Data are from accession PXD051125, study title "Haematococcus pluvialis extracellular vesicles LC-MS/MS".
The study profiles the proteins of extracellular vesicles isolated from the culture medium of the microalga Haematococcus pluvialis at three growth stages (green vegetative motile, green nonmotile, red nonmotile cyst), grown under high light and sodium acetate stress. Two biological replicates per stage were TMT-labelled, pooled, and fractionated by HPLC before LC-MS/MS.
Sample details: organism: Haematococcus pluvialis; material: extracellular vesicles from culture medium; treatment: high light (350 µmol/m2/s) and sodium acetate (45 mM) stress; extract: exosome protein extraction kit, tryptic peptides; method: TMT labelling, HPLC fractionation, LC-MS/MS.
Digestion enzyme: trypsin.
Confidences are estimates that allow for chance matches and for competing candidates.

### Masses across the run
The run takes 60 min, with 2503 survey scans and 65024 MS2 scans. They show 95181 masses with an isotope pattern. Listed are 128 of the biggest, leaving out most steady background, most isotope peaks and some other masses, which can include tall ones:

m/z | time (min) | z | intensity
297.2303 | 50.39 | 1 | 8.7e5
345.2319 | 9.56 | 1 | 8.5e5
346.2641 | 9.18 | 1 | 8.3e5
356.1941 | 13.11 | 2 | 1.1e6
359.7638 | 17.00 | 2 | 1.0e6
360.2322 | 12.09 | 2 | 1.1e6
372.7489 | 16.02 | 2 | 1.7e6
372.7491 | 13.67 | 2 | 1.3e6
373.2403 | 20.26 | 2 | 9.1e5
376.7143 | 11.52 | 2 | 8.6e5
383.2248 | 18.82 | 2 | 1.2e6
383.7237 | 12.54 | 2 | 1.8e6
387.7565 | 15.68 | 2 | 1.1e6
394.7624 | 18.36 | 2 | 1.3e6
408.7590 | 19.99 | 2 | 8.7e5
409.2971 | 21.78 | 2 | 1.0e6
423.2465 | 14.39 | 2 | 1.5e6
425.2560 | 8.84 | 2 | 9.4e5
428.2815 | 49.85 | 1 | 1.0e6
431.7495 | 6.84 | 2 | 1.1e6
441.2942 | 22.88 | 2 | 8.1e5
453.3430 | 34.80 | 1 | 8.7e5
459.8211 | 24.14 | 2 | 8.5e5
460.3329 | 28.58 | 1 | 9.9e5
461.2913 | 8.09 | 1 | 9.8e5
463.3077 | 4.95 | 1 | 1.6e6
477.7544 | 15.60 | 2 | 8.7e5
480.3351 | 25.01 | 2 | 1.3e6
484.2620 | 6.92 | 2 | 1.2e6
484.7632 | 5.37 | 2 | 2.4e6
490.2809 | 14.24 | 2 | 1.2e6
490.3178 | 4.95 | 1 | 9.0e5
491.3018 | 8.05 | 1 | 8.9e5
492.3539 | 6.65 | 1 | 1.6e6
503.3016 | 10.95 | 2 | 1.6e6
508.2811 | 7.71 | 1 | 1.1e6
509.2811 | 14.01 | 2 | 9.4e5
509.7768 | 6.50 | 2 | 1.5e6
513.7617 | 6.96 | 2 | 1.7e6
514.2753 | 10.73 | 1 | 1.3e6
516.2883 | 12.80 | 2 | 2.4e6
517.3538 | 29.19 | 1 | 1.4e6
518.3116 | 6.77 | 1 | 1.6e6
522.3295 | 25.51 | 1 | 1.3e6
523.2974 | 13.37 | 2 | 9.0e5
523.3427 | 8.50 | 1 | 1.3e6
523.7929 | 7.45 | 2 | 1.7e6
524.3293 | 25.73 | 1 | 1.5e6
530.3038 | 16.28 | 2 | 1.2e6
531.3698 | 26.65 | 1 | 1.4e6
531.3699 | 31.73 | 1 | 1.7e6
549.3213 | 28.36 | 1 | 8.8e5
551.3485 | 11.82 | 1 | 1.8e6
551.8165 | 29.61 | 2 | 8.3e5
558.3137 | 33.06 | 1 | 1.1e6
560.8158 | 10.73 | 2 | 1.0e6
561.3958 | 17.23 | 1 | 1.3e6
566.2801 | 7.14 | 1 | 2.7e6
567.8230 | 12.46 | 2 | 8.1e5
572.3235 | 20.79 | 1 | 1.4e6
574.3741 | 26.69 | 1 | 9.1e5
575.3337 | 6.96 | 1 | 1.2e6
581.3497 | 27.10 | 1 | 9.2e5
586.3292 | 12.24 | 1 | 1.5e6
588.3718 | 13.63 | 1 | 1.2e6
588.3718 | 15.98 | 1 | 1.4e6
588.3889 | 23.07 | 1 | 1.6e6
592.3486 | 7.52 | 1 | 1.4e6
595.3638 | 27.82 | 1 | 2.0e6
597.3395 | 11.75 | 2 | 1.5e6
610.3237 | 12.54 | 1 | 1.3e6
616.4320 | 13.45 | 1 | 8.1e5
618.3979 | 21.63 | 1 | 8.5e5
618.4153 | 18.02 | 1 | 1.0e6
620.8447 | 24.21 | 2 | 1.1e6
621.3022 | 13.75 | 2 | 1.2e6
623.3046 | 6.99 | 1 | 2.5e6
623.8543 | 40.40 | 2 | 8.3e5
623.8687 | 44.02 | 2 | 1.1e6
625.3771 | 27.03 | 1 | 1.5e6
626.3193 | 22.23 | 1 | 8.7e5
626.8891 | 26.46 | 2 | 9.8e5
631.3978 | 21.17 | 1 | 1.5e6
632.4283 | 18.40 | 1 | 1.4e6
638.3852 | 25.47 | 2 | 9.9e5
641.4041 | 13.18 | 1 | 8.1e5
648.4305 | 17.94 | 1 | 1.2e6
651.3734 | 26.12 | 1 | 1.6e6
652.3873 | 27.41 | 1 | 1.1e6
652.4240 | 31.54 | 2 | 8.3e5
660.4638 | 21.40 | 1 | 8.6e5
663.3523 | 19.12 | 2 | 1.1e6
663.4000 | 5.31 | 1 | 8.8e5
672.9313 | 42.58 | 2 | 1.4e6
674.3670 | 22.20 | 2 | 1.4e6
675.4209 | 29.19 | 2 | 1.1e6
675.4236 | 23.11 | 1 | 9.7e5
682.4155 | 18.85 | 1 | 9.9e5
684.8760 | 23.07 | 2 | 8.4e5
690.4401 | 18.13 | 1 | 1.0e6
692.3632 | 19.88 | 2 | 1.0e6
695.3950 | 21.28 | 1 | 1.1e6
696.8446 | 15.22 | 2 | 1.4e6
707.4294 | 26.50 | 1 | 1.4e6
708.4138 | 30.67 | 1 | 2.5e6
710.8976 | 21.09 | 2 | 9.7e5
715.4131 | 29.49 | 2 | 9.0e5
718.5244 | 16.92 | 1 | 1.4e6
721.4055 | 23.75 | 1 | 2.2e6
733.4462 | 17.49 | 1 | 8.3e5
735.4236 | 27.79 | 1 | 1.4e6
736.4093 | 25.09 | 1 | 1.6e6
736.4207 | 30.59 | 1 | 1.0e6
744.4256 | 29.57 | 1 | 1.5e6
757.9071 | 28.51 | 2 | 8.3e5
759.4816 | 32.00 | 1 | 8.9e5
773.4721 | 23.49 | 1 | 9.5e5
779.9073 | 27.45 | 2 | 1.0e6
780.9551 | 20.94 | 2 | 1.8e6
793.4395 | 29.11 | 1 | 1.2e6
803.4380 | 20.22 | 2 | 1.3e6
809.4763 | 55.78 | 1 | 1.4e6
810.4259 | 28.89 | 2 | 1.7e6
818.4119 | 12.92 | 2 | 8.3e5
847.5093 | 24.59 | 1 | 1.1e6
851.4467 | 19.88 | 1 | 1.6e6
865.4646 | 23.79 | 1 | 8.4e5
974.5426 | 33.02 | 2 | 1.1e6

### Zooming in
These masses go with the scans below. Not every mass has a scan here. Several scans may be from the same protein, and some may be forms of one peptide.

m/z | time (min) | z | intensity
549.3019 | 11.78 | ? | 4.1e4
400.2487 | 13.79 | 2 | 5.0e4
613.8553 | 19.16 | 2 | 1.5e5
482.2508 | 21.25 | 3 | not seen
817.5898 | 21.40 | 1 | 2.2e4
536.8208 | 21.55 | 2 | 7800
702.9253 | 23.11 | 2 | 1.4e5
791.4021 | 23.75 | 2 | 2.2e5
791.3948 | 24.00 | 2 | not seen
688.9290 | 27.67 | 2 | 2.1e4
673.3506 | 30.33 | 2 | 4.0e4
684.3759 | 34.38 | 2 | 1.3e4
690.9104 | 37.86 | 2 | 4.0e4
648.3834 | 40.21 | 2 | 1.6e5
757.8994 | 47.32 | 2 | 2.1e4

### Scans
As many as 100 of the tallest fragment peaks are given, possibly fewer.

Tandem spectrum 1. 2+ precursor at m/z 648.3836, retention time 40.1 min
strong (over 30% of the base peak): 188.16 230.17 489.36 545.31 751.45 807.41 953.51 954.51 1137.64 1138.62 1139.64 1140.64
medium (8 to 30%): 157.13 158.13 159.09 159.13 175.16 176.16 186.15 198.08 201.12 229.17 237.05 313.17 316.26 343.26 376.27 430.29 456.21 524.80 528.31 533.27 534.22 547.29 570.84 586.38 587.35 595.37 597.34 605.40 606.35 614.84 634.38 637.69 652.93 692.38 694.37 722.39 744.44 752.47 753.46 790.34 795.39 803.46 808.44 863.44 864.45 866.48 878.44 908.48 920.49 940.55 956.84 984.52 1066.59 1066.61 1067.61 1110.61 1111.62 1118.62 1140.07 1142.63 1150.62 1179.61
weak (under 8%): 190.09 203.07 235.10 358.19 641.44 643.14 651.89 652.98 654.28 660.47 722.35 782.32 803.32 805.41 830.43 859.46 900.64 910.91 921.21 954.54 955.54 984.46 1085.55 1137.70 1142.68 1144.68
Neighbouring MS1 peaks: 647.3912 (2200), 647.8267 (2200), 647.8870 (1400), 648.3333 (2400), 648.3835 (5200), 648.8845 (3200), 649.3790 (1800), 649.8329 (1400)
Peak identities:
y1 376.27
y2 489.36
y4 751.45
y5 866.48
y6 953.51
b2 430.29
b3 545.31
b4 692.38
b5 807.41
b6 920.49
y3-H2O 586.38
y3-NH3 587.35
cleaved tag 230.17
y6 M+1 954.51
Top candidate: (tmt)-ISDFDLK(tmt)
Conf.: 95%
From: DNA sliding clamp PCNA (HaLaN_19687, A0A6A0A0I9, Haematococcus lacustris)

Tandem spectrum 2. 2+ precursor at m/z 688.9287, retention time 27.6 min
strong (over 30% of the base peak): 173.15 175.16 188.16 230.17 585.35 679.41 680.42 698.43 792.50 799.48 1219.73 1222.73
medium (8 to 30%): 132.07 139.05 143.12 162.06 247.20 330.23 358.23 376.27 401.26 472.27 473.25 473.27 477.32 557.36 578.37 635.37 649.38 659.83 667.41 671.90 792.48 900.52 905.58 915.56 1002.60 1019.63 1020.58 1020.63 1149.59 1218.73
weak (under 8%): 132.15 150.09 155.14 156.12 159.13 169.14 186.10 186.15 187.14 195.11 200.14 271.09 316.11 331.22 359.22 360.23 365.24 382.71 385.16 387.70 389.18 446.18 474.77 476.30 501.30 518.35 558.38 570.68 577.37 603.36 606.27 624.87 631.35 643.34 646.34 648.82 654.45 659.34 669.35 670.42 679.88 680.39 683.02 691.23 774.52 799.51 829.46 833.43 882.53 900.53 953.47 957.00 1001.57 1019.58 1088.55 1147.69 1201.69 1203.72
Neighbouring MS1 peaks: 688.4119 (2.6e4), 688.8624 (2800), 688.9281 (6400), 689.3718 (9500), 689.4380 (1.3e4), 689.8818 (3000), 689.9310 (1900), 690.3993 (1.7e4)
Peak identities:
y1 376.27
y2 477.32
y3 578.37
y4 679.41
y5 792.50
y6 905.58
y7 1019.63
b1 358.23
b2 472.27
b3 585.35
b4 698.43
b5 799.48
b6 900.53
b7 1001.57
y7-NH3 1002.60
y7-H2O++ 501.30
b6-H2O 882.53
a1 330.23
a3 557.36
parent-NH3++ 680.42
cleaved tag 230.17
Top candidate: (tmt)-QNILTTTK(tmt)
Conf.: 99%
From: Small ribosomal subunit protein uS3c (rps3, A0A0S2ICY2, Haematococcus lacustris)

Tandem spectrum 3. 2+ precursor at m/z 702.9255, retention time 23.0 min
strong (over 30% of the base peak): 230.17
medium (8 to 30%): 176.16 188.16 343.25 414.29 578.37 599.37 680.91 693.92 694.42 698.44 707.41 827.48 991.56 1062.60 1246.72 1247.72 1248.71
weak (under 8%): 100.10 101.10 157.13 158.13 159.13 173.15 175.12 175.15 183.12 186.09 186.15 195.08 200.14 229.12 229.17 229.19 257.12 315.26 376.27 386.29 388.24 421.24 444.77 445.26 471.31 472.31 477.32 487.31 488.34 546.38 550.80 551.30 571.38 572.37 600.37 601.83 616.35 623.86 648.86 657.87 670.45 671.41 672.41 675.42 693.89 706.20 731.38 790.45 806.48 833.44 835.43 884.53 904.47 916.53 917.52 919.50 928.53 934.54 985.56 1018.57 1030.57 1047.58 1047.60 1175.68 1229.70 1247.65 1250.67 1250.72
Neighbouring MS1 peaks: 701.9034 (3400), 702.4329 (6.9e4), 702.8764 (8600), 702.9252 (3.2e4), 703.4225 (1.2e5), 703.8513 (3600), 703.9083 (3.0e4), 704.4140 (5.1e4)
Peak identities:
y1 376.27
y2 477.32
y3 578.37
y4 707.41
y5 806.48
y6 934.54
y7 991.56
y8 1062.60
b1 343.25
b2 414.29
b3 471.31
b4 599.37
b5 698.44
b6 827.48
b7 928.53
y6-H2O 916.53
y6-NH3 917.52
a1 315.26
a2 386.29
a5 670.45
parent-H2O++ 693.92
parent-NH3++ 694.42
internal AGQ 257.12
cleaved tag 230.17
Top candidate: (tmt)-IAGQVETTK(tmt)
Conf.: 99%
From: Small ribosomal subunit protein uS3c (rps3, A0A0S2ICY2, Haematococcus lacustris)

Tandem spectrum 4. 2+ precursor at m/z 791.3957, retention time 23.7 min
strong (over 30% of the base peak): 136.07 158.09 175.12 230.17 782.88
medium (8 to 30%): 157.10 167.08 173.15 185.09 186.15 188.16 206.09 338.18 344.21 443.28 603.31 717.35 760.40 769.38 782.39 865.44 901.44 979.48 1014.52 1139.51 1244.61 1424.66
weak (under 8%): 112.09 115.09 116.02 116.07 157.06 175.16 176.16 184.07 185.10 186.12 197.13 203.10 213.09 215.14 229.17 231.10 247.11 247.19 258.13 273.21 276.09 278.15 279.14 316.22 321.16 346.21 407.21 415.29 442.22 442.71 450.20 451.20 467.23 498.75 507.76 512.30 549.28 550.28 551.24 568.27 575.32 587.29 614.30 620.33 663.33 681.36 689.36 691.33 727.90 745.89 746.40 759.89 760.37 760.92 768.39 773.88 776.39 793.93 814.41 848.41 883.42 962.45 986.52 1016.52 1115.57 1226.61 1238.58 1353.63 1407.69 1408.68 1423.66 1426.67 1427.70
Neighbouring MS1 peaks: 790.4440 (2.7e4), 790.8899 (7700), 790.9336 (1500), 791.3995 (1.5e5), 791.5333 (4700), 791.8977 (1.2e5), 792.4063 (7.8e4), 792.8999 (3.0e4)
Peak identities:
y1 175.12
y2 338.18
y3 467.23
y4 568.27
y5 681.36
y6 768.39
y7 865.44
y8 979.48
y9 1139.51
y10 1238.58
b1 344.21
b2 443.28
b3 603.31
b4 717.35
b5 814.41
b6 901.44
b7 1014.52
b8 1115.57
b9 1244.61
b10 1407.69
y1-NH3 158.09
y2-NH3 321.16
y3-NH3 450.20
y4-NH3 551.24
y5-H2O 663.33
y7-NH3 848.41
y8-NH3 962.45
b6-H2O 883.42
b9-H2O 1226.61
a1 316.22
a2 415.29
a3 575.32
a4 689.36
a7 986.52
parent-H2O++ 782.39
parent-NH3++ 782.88
internal PS-H2O 167.08
internal PS 185.09
internal TE-CO 203.10
internal TE-H2O 213.09
internal TE 231.10
internal PSLTEY 691.33
imm(R-NH3) 112.09
imm(Y) 136.07
cleaved tag 230.17
b10 M+1 1408.68
Top candidate: (tmt)-NVC(cam)NPSLTEYR
Conf.: 99%
From: Uncharacterized protein (HaLaN_20597, A0A699ZJU9, Haematococcus lacustris)

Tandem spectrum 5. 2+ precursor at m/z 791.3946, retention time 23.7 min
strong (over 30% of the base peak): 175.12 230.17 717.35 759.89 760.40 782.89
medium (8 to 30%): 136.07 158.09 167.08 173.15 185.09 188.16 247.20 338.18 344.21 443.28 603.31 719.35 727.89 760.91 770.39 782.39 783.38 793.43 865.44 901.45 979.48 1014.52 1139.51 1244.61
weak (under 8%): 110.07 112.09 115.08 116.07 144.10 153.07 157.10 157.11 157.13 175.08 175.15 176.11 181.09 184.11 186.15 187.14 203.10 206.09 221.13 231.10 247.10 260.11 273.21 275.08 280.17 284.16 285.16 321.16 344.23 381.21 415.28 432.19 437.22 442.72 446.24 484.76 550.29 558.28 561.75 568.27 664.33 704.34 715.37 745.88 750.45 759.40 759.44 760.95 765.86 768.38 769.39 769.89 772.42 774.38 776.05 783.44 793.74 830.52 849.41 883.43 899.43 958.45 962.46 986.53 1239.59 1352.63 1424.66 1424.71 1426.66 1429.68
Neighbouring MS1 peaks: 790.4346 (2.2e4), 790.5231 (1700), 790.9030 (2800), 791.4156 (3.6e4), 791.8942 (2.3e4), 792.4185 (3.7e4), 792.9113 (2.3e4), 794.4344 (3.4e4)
The same precursor as scan 4 and at about the same time. Shared peaks include that scan's b7, b9, y1, y2, y4, y7, y8 and y9.
Peak identities:
y1 175.12
y2 338.18
y4 568.27
y7 865.44
y8 979.48
y9 1139.51
b1 344.21
b2 443.28
b3 603.31
b4 717.35
b6 901.45
b7 1014.52
b9 1244.61
y1-H2O 157.11
y1-NH3 158.09
y2-NH3 321.16
y5-NH3 664.33
y8-NH3 962.46
y9-NH3++ 561.75
b6-H2O 883.43
a2 415.28
a7 986.53
parent-H2O++ 782.39
parent-NH3++ 782.89
internal PS-CO 157.10
internal PS-H2O 167.08
internal PS 185.09
internal TE-CO 203.10
internal TE 231.10
internal VC(cam) 260.11
internal C(cam)N 275.08
imm(R-NH3) 112.09
imm(Y) 136.07
cleaved tag 230.17
Top candidate: (tmt)-NVC(cam)NPSLTEYR
Conf.: 99%
From: Uncharacterized protein (HaLaN_20597, A0A699ZJU9, Haematococcus lacustris)

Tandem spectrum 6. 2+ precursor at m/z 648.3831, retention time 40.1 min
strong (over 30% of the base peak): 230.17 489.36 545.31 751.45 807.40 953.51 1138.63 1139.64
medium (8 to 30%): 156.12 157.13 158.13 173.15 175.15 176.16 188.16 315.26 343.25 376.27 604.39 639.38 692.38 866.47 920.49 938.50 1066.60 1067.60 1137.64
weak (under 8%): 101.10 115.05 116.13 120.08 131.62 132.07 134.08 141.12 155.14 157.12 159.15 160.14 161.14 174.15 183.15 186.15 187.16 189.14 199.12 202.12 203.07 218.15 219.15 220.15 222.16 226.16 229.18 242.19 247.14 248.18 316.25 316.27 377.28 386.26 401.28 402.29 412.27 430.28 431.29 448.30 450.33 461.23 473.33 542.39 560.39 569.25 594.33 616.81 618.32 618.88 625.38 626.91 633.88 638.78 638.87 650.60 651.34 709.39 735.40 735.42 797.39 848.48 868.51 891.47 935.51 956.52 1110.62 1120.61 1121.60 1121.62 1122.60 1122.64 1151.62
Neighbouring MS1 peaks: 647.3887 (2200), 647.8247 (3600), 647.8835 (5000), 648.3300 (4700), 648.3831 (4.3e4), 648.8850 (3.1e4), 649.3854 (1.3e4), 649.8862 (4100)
Same precursor as scan 1 and at about the same time. Shared peaks include that scan's b4, b5, b6, y1, y2, y4, y5 and y6.
Peak identities:
y1 376.27
y2 489.36
y3 604.39
y4 751.45
y5 866.47
y6 953.51
b1 343.25
b2 430.28
b3 545.31
b4 692.38
b5 807.40
b6 920.49
y5-H2O 848.48
y6-H2O 935.51
b2-H2O 412.27
a1 315.26
a2 402.29
parent-H2O++ 639.38
internal SD 203.07
imm(F) 120.08
cleaved tag 230.17
Top candidate: (tmt)-ISDFDLK(tmt)
Conf.: 98%
From: DNA sliding clamp PCNA (HaLaN_19687, A0A6A0A0I9, Haematococcus lacustris)

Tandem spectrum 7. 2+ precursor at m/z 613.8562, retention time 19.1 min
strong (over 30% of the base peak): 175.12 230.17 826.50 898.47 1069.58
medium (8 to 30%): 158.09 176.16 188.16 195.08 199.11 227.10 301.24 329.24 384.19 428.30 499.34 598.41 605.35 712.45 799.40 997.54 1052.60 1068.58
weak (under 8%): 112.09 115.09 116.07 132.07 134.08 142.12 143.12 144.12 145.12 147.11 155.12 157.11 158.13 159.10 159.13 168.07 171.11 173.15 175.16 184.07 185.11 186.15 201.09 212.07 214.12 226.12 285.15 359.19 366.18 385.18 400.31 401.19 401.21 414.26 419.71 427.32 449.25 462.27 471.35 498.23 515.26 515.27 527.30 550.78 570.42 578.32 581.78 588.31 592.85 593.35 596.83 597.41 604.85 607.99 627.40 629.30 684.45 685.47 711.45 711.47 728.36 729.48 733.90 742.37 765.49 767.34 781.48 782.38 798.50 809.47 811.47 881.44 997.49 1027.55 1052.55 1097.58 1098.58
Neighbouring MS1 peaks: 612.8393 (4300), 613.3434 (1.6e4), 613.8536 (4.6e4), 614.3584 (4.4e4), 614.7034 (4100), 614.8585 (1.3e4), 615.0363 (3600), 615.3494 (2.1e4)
Peak identities:
y1 175.12
y3 401.21
y4 515.26
y5 629.30
y6 728.36
y7 799.40
y8 898.47
b1 329.24
b2 428.30
b3 499.34
b4 598.41
b5 712.45
b6 826.50
b8 1052.60
y1-H2O 157.11
y1-NH3 158.09
y3-NH3 384.19
y4-NH3 498.23
y7-NH3 782.38
y8-NH3 881.44
b6-NH3 809.47
a1 301.24
a2 400.31
a3 471.35
a4 570.42
a5 684.45
a6 798.50
parent-H2O++ 604.85
parent-NH3++ 605.35
internal VA 171.11
internal PE-CO 199.11
internal VN 214.12
internal PE 227.10
internal AVN 285.15
imm(R-NH3) 112.09
cleaved tag 230.17
Top candidate: (tmt)-VVAVNNPER
Conf.: 99%
From: Myosin motor domain-containing protein (HaLaN_12051, A0A699Z298, Haematococcus lacustris)

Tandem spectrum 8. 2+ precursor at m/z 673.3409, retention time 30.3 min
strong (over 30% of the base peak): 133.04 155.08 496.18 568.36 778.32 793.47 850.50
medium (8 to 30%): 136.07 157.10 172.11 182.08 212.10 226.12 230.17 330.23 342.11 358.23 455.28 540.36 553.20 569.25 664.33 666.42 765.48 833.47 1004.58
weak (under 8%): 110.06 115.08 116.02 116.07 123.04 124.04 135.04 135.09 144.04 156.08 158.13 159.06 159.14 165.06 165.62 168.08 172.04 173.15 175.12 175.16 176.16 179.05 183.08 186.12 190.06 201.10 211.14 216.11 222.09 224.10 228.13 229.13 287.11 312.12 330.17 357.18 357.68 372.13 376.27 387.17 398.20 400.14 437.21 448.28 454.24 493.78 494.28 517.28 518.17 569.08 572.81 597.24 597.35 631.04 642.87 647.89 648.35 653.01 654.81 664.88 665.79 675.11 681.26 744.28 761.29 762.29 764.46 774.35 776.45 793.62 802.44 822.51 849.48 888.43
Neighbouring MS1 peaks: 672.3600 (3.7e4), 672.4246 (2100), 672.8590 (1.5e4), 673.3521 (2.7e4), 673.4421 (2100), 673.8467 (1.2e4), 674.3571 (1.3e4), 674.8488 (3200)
Peak identities:
y1 182.08
y2 342.11
y4 496.18
y5 553.20
y6 681.26
y7 778.32
b1 358.23
b2 455.28
b3 568.36
b5 793.47
b6 850.50
b8 1004.58
y7-NH3 761.29
b5-NH3 776.45
b6-NH3 833.47
a1 330.23
a3 540.36
a5 765.48
a6 822.51
parent-H2O++ 664.33
internal GP 155.08
internal GPG 212.10
internal PQ 226.12
internal GPGC(cam) 372.13
internal PQGPG 437.21
imm(C(cam)) 133.04
imm(Y) 136.07
cleaved tag 230.17
internal GP M+1 156.08
Top candidate: (tmt)-QPLPQGPGC(cam)Y
Conf.: 99%
From: Uncharacterized protein (HaLaN_20597, A0A699ZJU9, Haematococcus lacustris)

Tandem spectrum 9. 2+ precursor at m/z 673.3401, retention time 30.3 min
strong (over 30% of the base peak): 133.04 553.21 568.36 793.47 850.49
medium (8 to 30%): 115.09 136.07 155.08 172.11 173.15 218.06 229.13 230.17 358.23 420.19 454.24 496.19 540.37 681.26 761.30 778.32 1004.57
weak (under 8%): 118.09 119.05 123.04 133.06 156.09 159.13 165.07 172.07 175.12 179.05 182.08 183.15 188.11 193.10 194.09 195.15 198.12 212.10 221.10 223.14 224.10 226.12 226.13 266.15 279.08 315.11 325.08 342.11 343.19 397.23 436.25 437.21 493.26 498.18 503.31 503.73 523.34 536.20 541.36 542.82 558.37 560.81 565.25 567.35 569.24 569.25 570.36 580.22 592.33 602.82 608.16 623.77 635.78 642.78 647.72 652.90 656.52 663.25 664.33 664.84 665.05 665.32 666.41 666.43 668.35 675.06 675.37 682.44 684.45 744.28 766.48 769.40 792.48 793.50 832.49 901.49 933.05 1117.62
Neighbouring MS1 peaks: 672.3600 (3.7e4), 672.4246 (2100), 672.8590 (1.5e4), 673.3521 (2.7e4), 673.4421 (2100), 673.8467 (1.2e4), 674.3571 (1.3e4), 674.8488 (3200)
The same precursor as scan 8 and at about the same time. The peaks in common include scan 8's b5, b6, b8, y1, y4, y5, y6 and y7.
Peak identities:
y1 182.08
y4 496.19
y5 553.21
y6 681.26
y7 778.32
b1 358.23
b3 568.36
b5 793.47
b6 850.49
b8 1004.57
b6-H2O 832.49
a3 540.37
parent-H2O++ 664.33
internal GP 155.08
internal PQ-CO 198.12
internal GPG 212.10
internal GC(cam) 218.06
internal PQ 226.12
internal PLPQ 436.25
internal PQGPG 437.21
imm(C(cam)) 133.04
imm(Y) 136.07
cleaved tag 230.17
internal GP M+1 156.09
parent-H2O++ M+1 664.84
Top candidate: (tmt)-QPLPQGPGC(cam)Y
Conf.: 99%
From: Uncharacterized protein (HaLaN_20597, A0A699ZJU9, Haematococcus lacustris)

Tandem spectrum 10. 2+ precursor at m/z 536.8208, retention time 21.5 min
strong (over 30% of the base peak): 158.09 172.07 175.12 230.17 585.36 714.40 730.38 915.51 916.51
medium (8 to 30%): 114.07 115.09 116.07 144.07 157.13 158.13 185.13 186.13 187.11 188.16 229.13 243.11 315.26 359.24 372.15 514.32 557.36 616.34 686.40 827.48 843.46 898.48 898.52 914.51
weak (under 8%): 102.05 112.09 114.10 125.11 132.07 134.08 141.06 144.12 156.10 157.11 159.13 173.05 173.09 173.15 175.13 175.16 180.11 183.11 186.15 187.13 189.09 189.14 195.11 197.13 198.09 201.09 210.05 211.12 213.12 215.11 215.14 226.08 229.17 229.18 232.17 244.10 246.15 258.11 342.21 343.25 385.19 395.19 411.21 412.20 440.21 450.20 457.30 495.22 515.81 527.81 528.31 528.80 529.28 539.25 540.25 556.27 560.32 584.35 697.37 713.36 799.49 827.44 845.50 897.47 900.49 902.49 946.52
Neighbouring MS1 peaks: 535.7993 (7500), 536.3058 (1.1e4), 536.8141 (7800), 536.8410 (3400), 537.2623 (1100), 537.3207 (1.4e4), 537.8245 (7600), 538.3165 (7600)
Peak identities:
y1 175.12
y2 246.15
y3 359.24
y6 616.34
y7 730.38
b1 343.25
b2 457.30
b3 514.32
b4 585.36
b5 714.40
b6 827.48
b7 898.52
y1-H2O 157.11
y1-NH3 158.09
y2-NH3 229.13
y3-NH3 342.21
y7-NH3 713.36
b5-NH3 697.37
a1 315.26
a4 557.36
a5 686.40
a6 799.49
parent-H2O++ 527.81
parent-NH3++ 528.31
internal NGA 243.11
internal GAE 258.11
internal NGAE 372.15
imm(E) 102.05
imm(R-NH3) 112.09
cleaved tag 230.17
Top candidate: (tmt)-LNGAEIAR
Conf.: 99%
From: Small ribosomal subunit protein uS3c (rps3, A0A0S2ICY2, Haematococcus lacustris)

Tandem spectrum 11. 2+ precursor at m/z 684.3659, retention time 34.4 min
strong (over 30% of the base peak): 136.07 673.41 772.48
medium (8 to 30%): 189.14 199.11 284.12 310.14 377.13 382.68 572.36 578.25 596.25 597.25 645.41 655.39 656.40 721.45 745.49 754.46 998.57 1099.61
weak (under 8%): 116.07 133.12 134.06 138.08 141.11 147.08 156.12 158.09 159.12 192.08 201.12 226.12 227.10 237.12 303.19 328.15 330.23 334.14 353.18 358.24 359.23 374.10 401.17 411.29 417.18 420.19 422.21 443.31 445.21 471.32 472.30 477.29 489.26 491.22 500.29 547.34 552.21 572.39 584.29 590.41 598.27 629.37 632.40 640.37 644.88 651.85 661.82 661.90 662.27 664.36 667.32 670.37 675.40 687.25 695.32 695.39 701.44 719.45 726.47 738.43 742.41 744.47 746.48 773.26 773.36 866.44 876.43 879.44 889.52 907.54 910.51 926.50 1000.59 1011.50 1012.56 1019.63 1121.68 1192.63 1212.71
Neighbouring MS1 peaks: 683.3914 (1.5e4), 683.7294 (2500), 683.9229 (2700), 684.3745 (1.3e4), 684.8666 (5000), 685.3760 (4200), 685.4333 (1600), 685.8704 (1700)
Peak identities:
y5 596.25
y6 695.32
b2 358.24
b3 471.32
b4 572.36
b5 673.41
b6 772.48
b8 998.57
b9 1099.61
y5-H2O 578.25
b5-H2O 655.39
b6-H2O 754.46
a2 330.23
a3 443.31
a5 645.41
internal TV 201.12
internal PE 227.10
internal PET-H2O 310.14
internal PET 328.15
imm(Y) 136.07
Top candidate: (tmt)-GALTTVPETYS
Conf.: 99%
From: Small ribosomal subunit protein uS3c (rps3, A0A0S2ICY2, Haematococcus lacustris)

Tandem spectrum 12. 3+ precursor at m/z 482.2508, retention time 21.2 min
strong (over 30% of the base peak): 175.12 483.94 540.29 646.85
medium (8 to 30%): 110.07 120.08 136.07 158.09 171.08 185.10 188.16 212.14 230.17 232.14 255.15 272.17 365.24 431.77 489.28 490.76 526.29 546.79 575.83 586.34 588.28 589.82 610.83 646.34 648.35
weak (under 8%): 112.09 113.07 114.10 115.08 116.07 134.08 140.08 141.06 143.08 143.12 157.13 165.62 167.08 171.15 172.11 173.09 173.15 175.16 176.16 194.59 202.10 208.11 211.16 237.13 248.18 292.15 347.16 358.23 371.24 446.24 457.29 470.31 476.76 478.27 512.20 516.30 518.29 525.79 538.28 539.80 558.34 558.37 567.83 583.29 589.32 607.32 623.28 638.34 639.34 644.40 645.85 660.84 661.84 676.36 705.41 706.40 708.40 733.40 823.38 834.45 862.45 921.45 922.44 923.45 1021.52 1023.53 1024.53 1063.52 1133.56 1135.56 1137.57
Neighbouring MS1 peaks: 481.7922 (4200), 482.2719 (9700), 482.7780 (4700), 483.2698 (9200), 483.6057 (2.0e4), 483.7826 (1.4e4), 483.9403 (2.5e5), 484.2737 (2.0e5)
Peak identities: none
Top candidate: no reliable match

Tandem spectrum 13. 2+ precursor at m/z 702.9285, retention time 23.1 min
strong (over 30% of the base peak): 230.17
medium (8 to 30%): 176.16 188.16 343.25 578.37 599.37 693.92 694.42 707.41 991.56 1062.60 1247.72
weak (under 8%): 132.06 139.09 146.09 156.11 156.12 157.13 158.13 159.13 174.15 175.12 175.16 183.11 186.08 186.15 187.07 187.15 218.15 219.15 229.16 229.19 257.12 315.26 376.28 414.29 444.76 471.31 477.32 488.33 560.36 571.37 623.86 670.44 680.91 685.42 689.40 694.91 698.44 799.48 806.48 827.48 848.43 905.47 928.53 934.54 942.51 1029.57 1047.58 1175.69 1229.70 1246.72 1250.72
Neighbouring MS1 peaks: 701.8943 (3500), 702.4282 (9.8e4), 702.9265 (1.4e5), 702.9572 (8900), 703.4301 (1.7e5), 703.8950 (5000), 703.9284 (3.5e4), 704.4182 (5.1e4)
The same precursor as scan 3 and at about the same time. Shared peaks include that scan's y1, y2, y3, y4, y5, y6, y7 and y8.
Peak identities:
y1 376.28
y2 477.32
y3 578.37
y4 707.41
y5 806.48
y6 934.54
y7 991.56
y8 1062.60
b1 343.25
b2 414.29
b3 471.31
b4 599.37
b5 698.44
b6 827.48
b7 928.53
b8 1029.57
y3-H2O 560.36
y4-H2O 689.40
a1 315.26
a4 571.37
a5 670.44
a6 799.48
parent-H2O++ 693.92
parent-NH3++ 694.42
internal AGQ 257.12
cleaved tag 230.17
Top candidate: (tmt)-IAGQVETTK(tmt)
Conf.: 99%
From: Small ribosomal subunit protein uS3c (rps3, A0A0S2ICY2, Haematococcus lacustris)

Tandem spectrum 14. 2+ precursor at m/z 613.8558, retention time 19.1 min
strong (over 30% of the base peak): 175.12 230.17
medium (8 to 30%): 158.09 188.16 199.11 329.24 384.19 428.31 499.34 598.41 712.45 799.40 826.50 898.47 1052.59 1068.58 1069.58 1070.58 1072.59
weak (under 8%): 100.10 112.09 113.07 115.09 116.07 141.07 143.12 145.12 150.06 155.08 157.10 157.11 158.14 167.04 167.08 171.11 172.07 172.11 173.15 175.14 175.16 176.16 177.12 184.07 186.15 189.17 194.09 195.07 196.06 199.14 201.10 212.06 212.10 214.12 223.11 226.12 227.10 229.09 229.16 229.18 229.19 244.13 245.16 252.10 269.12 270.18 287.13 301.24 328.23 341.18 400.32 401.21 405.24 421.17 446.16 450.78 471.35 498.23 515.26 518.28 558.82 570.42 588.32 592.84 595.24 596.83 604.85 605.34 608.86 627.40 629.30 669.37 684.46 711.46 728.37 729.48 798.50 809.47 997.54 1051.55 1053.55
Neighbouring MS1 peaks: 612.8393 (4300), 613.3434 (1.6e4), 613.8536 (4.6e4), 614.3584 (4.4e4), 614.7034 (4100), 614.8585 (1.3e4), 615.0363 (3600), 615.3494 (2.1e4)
The same precursor as scan 7 and at about the same time. Recurring here: scan 7's b8, y1, y3, y4, y5, y6, y7 and y8.
Peak identities:
y1 175.12
y3 401.21
y4 515.26
y5 629.30
y6 728.37
y7 799.40
y8 898.47
b1 329.24
b2 428.31
b3 499.34
b4 598.41
b5 712.45
b6 826.50
b8 1052.59
y1-H2O 157.11
y1-NH3 158.09
y3-NH3 384.19
y4-NH3 498.23
b6-NH3 809.47
a1 301.24
a2 400.32
a3 471.35
a4 570.42
a5 684.46
a6 798.50
parent-H2O++ 604.85
parent-NH3++ 605.34
internal VA-CO 143.12
internal VA 171.11
internal PE-CO 199.11
internal NN-CO 201.10
internal VN 214.12
internal PE 227.10
internal NN 229.09
imm(R-NH3) 112.09
cleaved tag 230.17
Top candidate: (tmt)-VVAVNNPER
Conf.: 99%
From: Myosin motor domain-containing protein (HaLaN_12051, A0A699Z298, Haematococcus lacustris)

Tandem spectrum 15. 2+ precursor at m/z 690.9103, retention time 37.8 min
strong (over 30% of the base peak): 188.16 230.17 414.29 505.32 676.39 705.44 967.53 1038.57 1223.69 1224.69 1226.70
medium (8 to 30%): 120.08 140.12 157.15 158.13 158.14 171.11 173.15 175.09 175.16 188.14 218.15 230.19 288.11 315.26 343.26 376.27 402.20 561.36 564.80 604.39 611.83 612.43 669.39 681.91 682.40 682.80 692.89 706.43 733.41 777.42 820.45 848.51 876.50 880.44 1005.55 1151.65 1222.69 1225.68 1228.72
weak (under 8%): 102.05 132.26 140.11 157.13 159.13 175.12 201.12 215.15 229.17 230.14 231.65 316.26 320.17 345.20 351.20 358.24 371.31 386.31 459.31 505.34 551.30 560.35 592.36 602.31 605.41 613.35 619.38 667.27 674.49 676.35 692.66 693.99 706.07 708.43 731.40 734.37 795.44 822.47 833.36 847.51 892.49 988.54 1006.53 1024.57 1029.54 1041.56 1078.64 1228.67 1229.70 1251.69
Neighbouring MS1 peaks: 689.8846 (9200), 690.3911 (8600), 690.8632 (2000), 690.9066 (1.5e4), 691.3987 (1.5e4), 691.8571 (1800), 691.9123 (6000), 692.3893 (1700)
Peak identities:
y1 376.27
y2 505.32
y3 604.39
y4 705.44
y5 820.45
y6 967.53
y7 1038.57
b1 343.26
b2 414.29
b3 561.36
b4 676.39
b5 777.42
b6 876.50
b7 1005.55
a1 315.26
a6 848.51
parent-H2O++ 681.91
parent-NH3++ 682.40
imm(E) 102.05
imm(F) 120.08
cleaved tag 230.17
Top candidate: (tmt)-LAFDTVEK(tmt)
Conf.: 99%
From: SEC7 domain-containing protein (HaLaN_22986, A0A699ZV44, Haematococcus lacustris)

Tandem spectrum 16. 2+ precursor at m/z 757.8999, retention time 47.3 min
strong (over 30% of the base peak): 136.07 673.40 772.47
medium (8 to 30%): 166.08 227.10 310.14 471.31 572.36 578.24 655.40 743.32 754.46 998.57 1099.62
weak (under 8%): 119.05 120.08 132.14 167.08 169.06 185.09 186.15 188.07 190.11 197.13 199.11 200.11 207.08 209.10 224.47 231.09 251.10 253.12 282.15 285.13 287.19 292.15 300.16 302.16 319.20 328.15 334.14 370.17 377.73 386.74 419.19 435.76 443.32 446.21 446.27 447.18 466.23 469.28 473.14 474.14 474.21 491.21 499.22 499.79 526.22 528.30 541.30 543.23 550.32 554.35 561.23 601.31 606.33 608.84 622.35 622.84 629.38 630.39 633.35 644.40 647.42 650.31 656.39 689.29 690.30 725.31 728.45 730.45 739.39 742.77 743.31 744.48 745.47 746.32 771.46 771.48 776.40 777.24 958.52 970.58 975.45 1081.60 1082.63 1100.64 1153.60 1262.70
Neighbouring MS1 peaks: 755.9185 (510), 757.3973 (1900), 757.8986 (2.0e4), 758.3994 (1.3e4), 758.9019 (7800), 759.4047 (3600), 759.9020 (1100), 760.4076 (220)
Relative to scan 11, this peptide measures about 147.07 Da heavier. Shared peaks include that scan's b3, b4, b5, b6, b8 and b9. Moved by the same mass: scan 11's y5 to 743.32 (y6 here).
Peak identities:
y1 166.08
y2 253.12
y6 743.32
b1 287.19
b3 471.31
b4 572.36
b5 673.40
b6 772.47
b8 998.57
b9 1099.62
b10 1262.70
y4-H2O 499.22
y6-H2O 725.31
b4-H2O 554.35
b5-H2O 655.40
b6-H2O 754.46
b9-H2O 1081.60
a3 443.32
a6 744.48
a8 970.58
internal VP 197.13
internal PE-CO 199.11
internal PE 227.10
internal YS 251.10
internal PET-H2O 310.14
internal PET 328.15
internal PETY 491.21
internal PETYS 578.24
imm(F) 120.08
imm(Y) 136.07
Top candidate: (tmt)-GALTTVPETYSF
Conf.: 99%
From: Small ribosomal subunit protein uS3c (rps3, A0A0S2ICY2, Haematococcus lacustris)

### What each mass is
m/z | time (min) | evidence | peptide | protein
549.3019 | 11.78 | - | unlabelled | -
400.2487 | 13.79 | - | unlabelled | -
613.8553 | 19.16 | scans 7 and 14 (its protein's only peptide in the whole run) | (tmt)-VVAVNNPER | Myosin motor domain-containing protein (A0A699Z298) (rests on one peptide)
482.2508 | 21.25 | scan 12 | unlabelled | -
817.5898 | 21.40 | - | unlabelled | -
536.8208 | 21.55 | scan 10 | (tmt)-LNGAEIAR | rps3
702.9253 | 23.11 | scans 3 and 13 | (tmt)-IAGQVETTK(tmt) | rps3
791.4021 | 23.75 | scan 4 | (tmt)-NVC(cam)NPSLTEYR | Uncharacterized protein (A0A699ZJU9)
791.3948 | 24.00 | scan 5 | (tmt)-NVC(cam)NPSLTEYR | Uncharacterized protein (A0A699ZJU9)
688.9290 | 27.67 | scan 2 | (tmt)-QNILTTTK(tmt) | rps3
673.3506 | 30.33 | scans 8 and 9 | (tmt)-QPLPQGPGC(cam)Y | Uncharacterized protein (A0A699ZJU9)
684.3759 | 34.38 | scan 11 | (tmt)-GALTTVPETYS | rps3
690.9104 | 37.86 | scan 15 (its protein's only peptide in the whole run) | (tmt)-LAFDTVEK(tmt) | SEC7 domain-containing protein (A0A699ZV44) (rests on one peptide)
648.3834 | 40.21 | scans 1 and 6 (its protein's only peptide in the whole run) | (tmt)-ISDFDLK(tmt) | DNA sliding clamp PCNA (A0A6A0A0I9) (rests on one peptide)
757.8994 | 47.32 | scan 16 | (tmt)-GALTTVPETYSF | rps3

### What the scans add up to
- Scans 2, 3, 10, 11, 13 and 16: 5 peptides of Small ribosomal subunit protein uS3c (rps3, A0A0S2ICY2, Haematococcus lacustris). These scans cover residues 300-308, 394-405, 768-775 and 869-876 of its 921 residues.
- Scans 4, 5, 8 and 9: 2 peptides of Uncharacterized protein (HaLaN_20597, A0A699ZJU9, Haematococcus lacustris). These scans cover residues 149-159 and 170-179 of its 352 residues.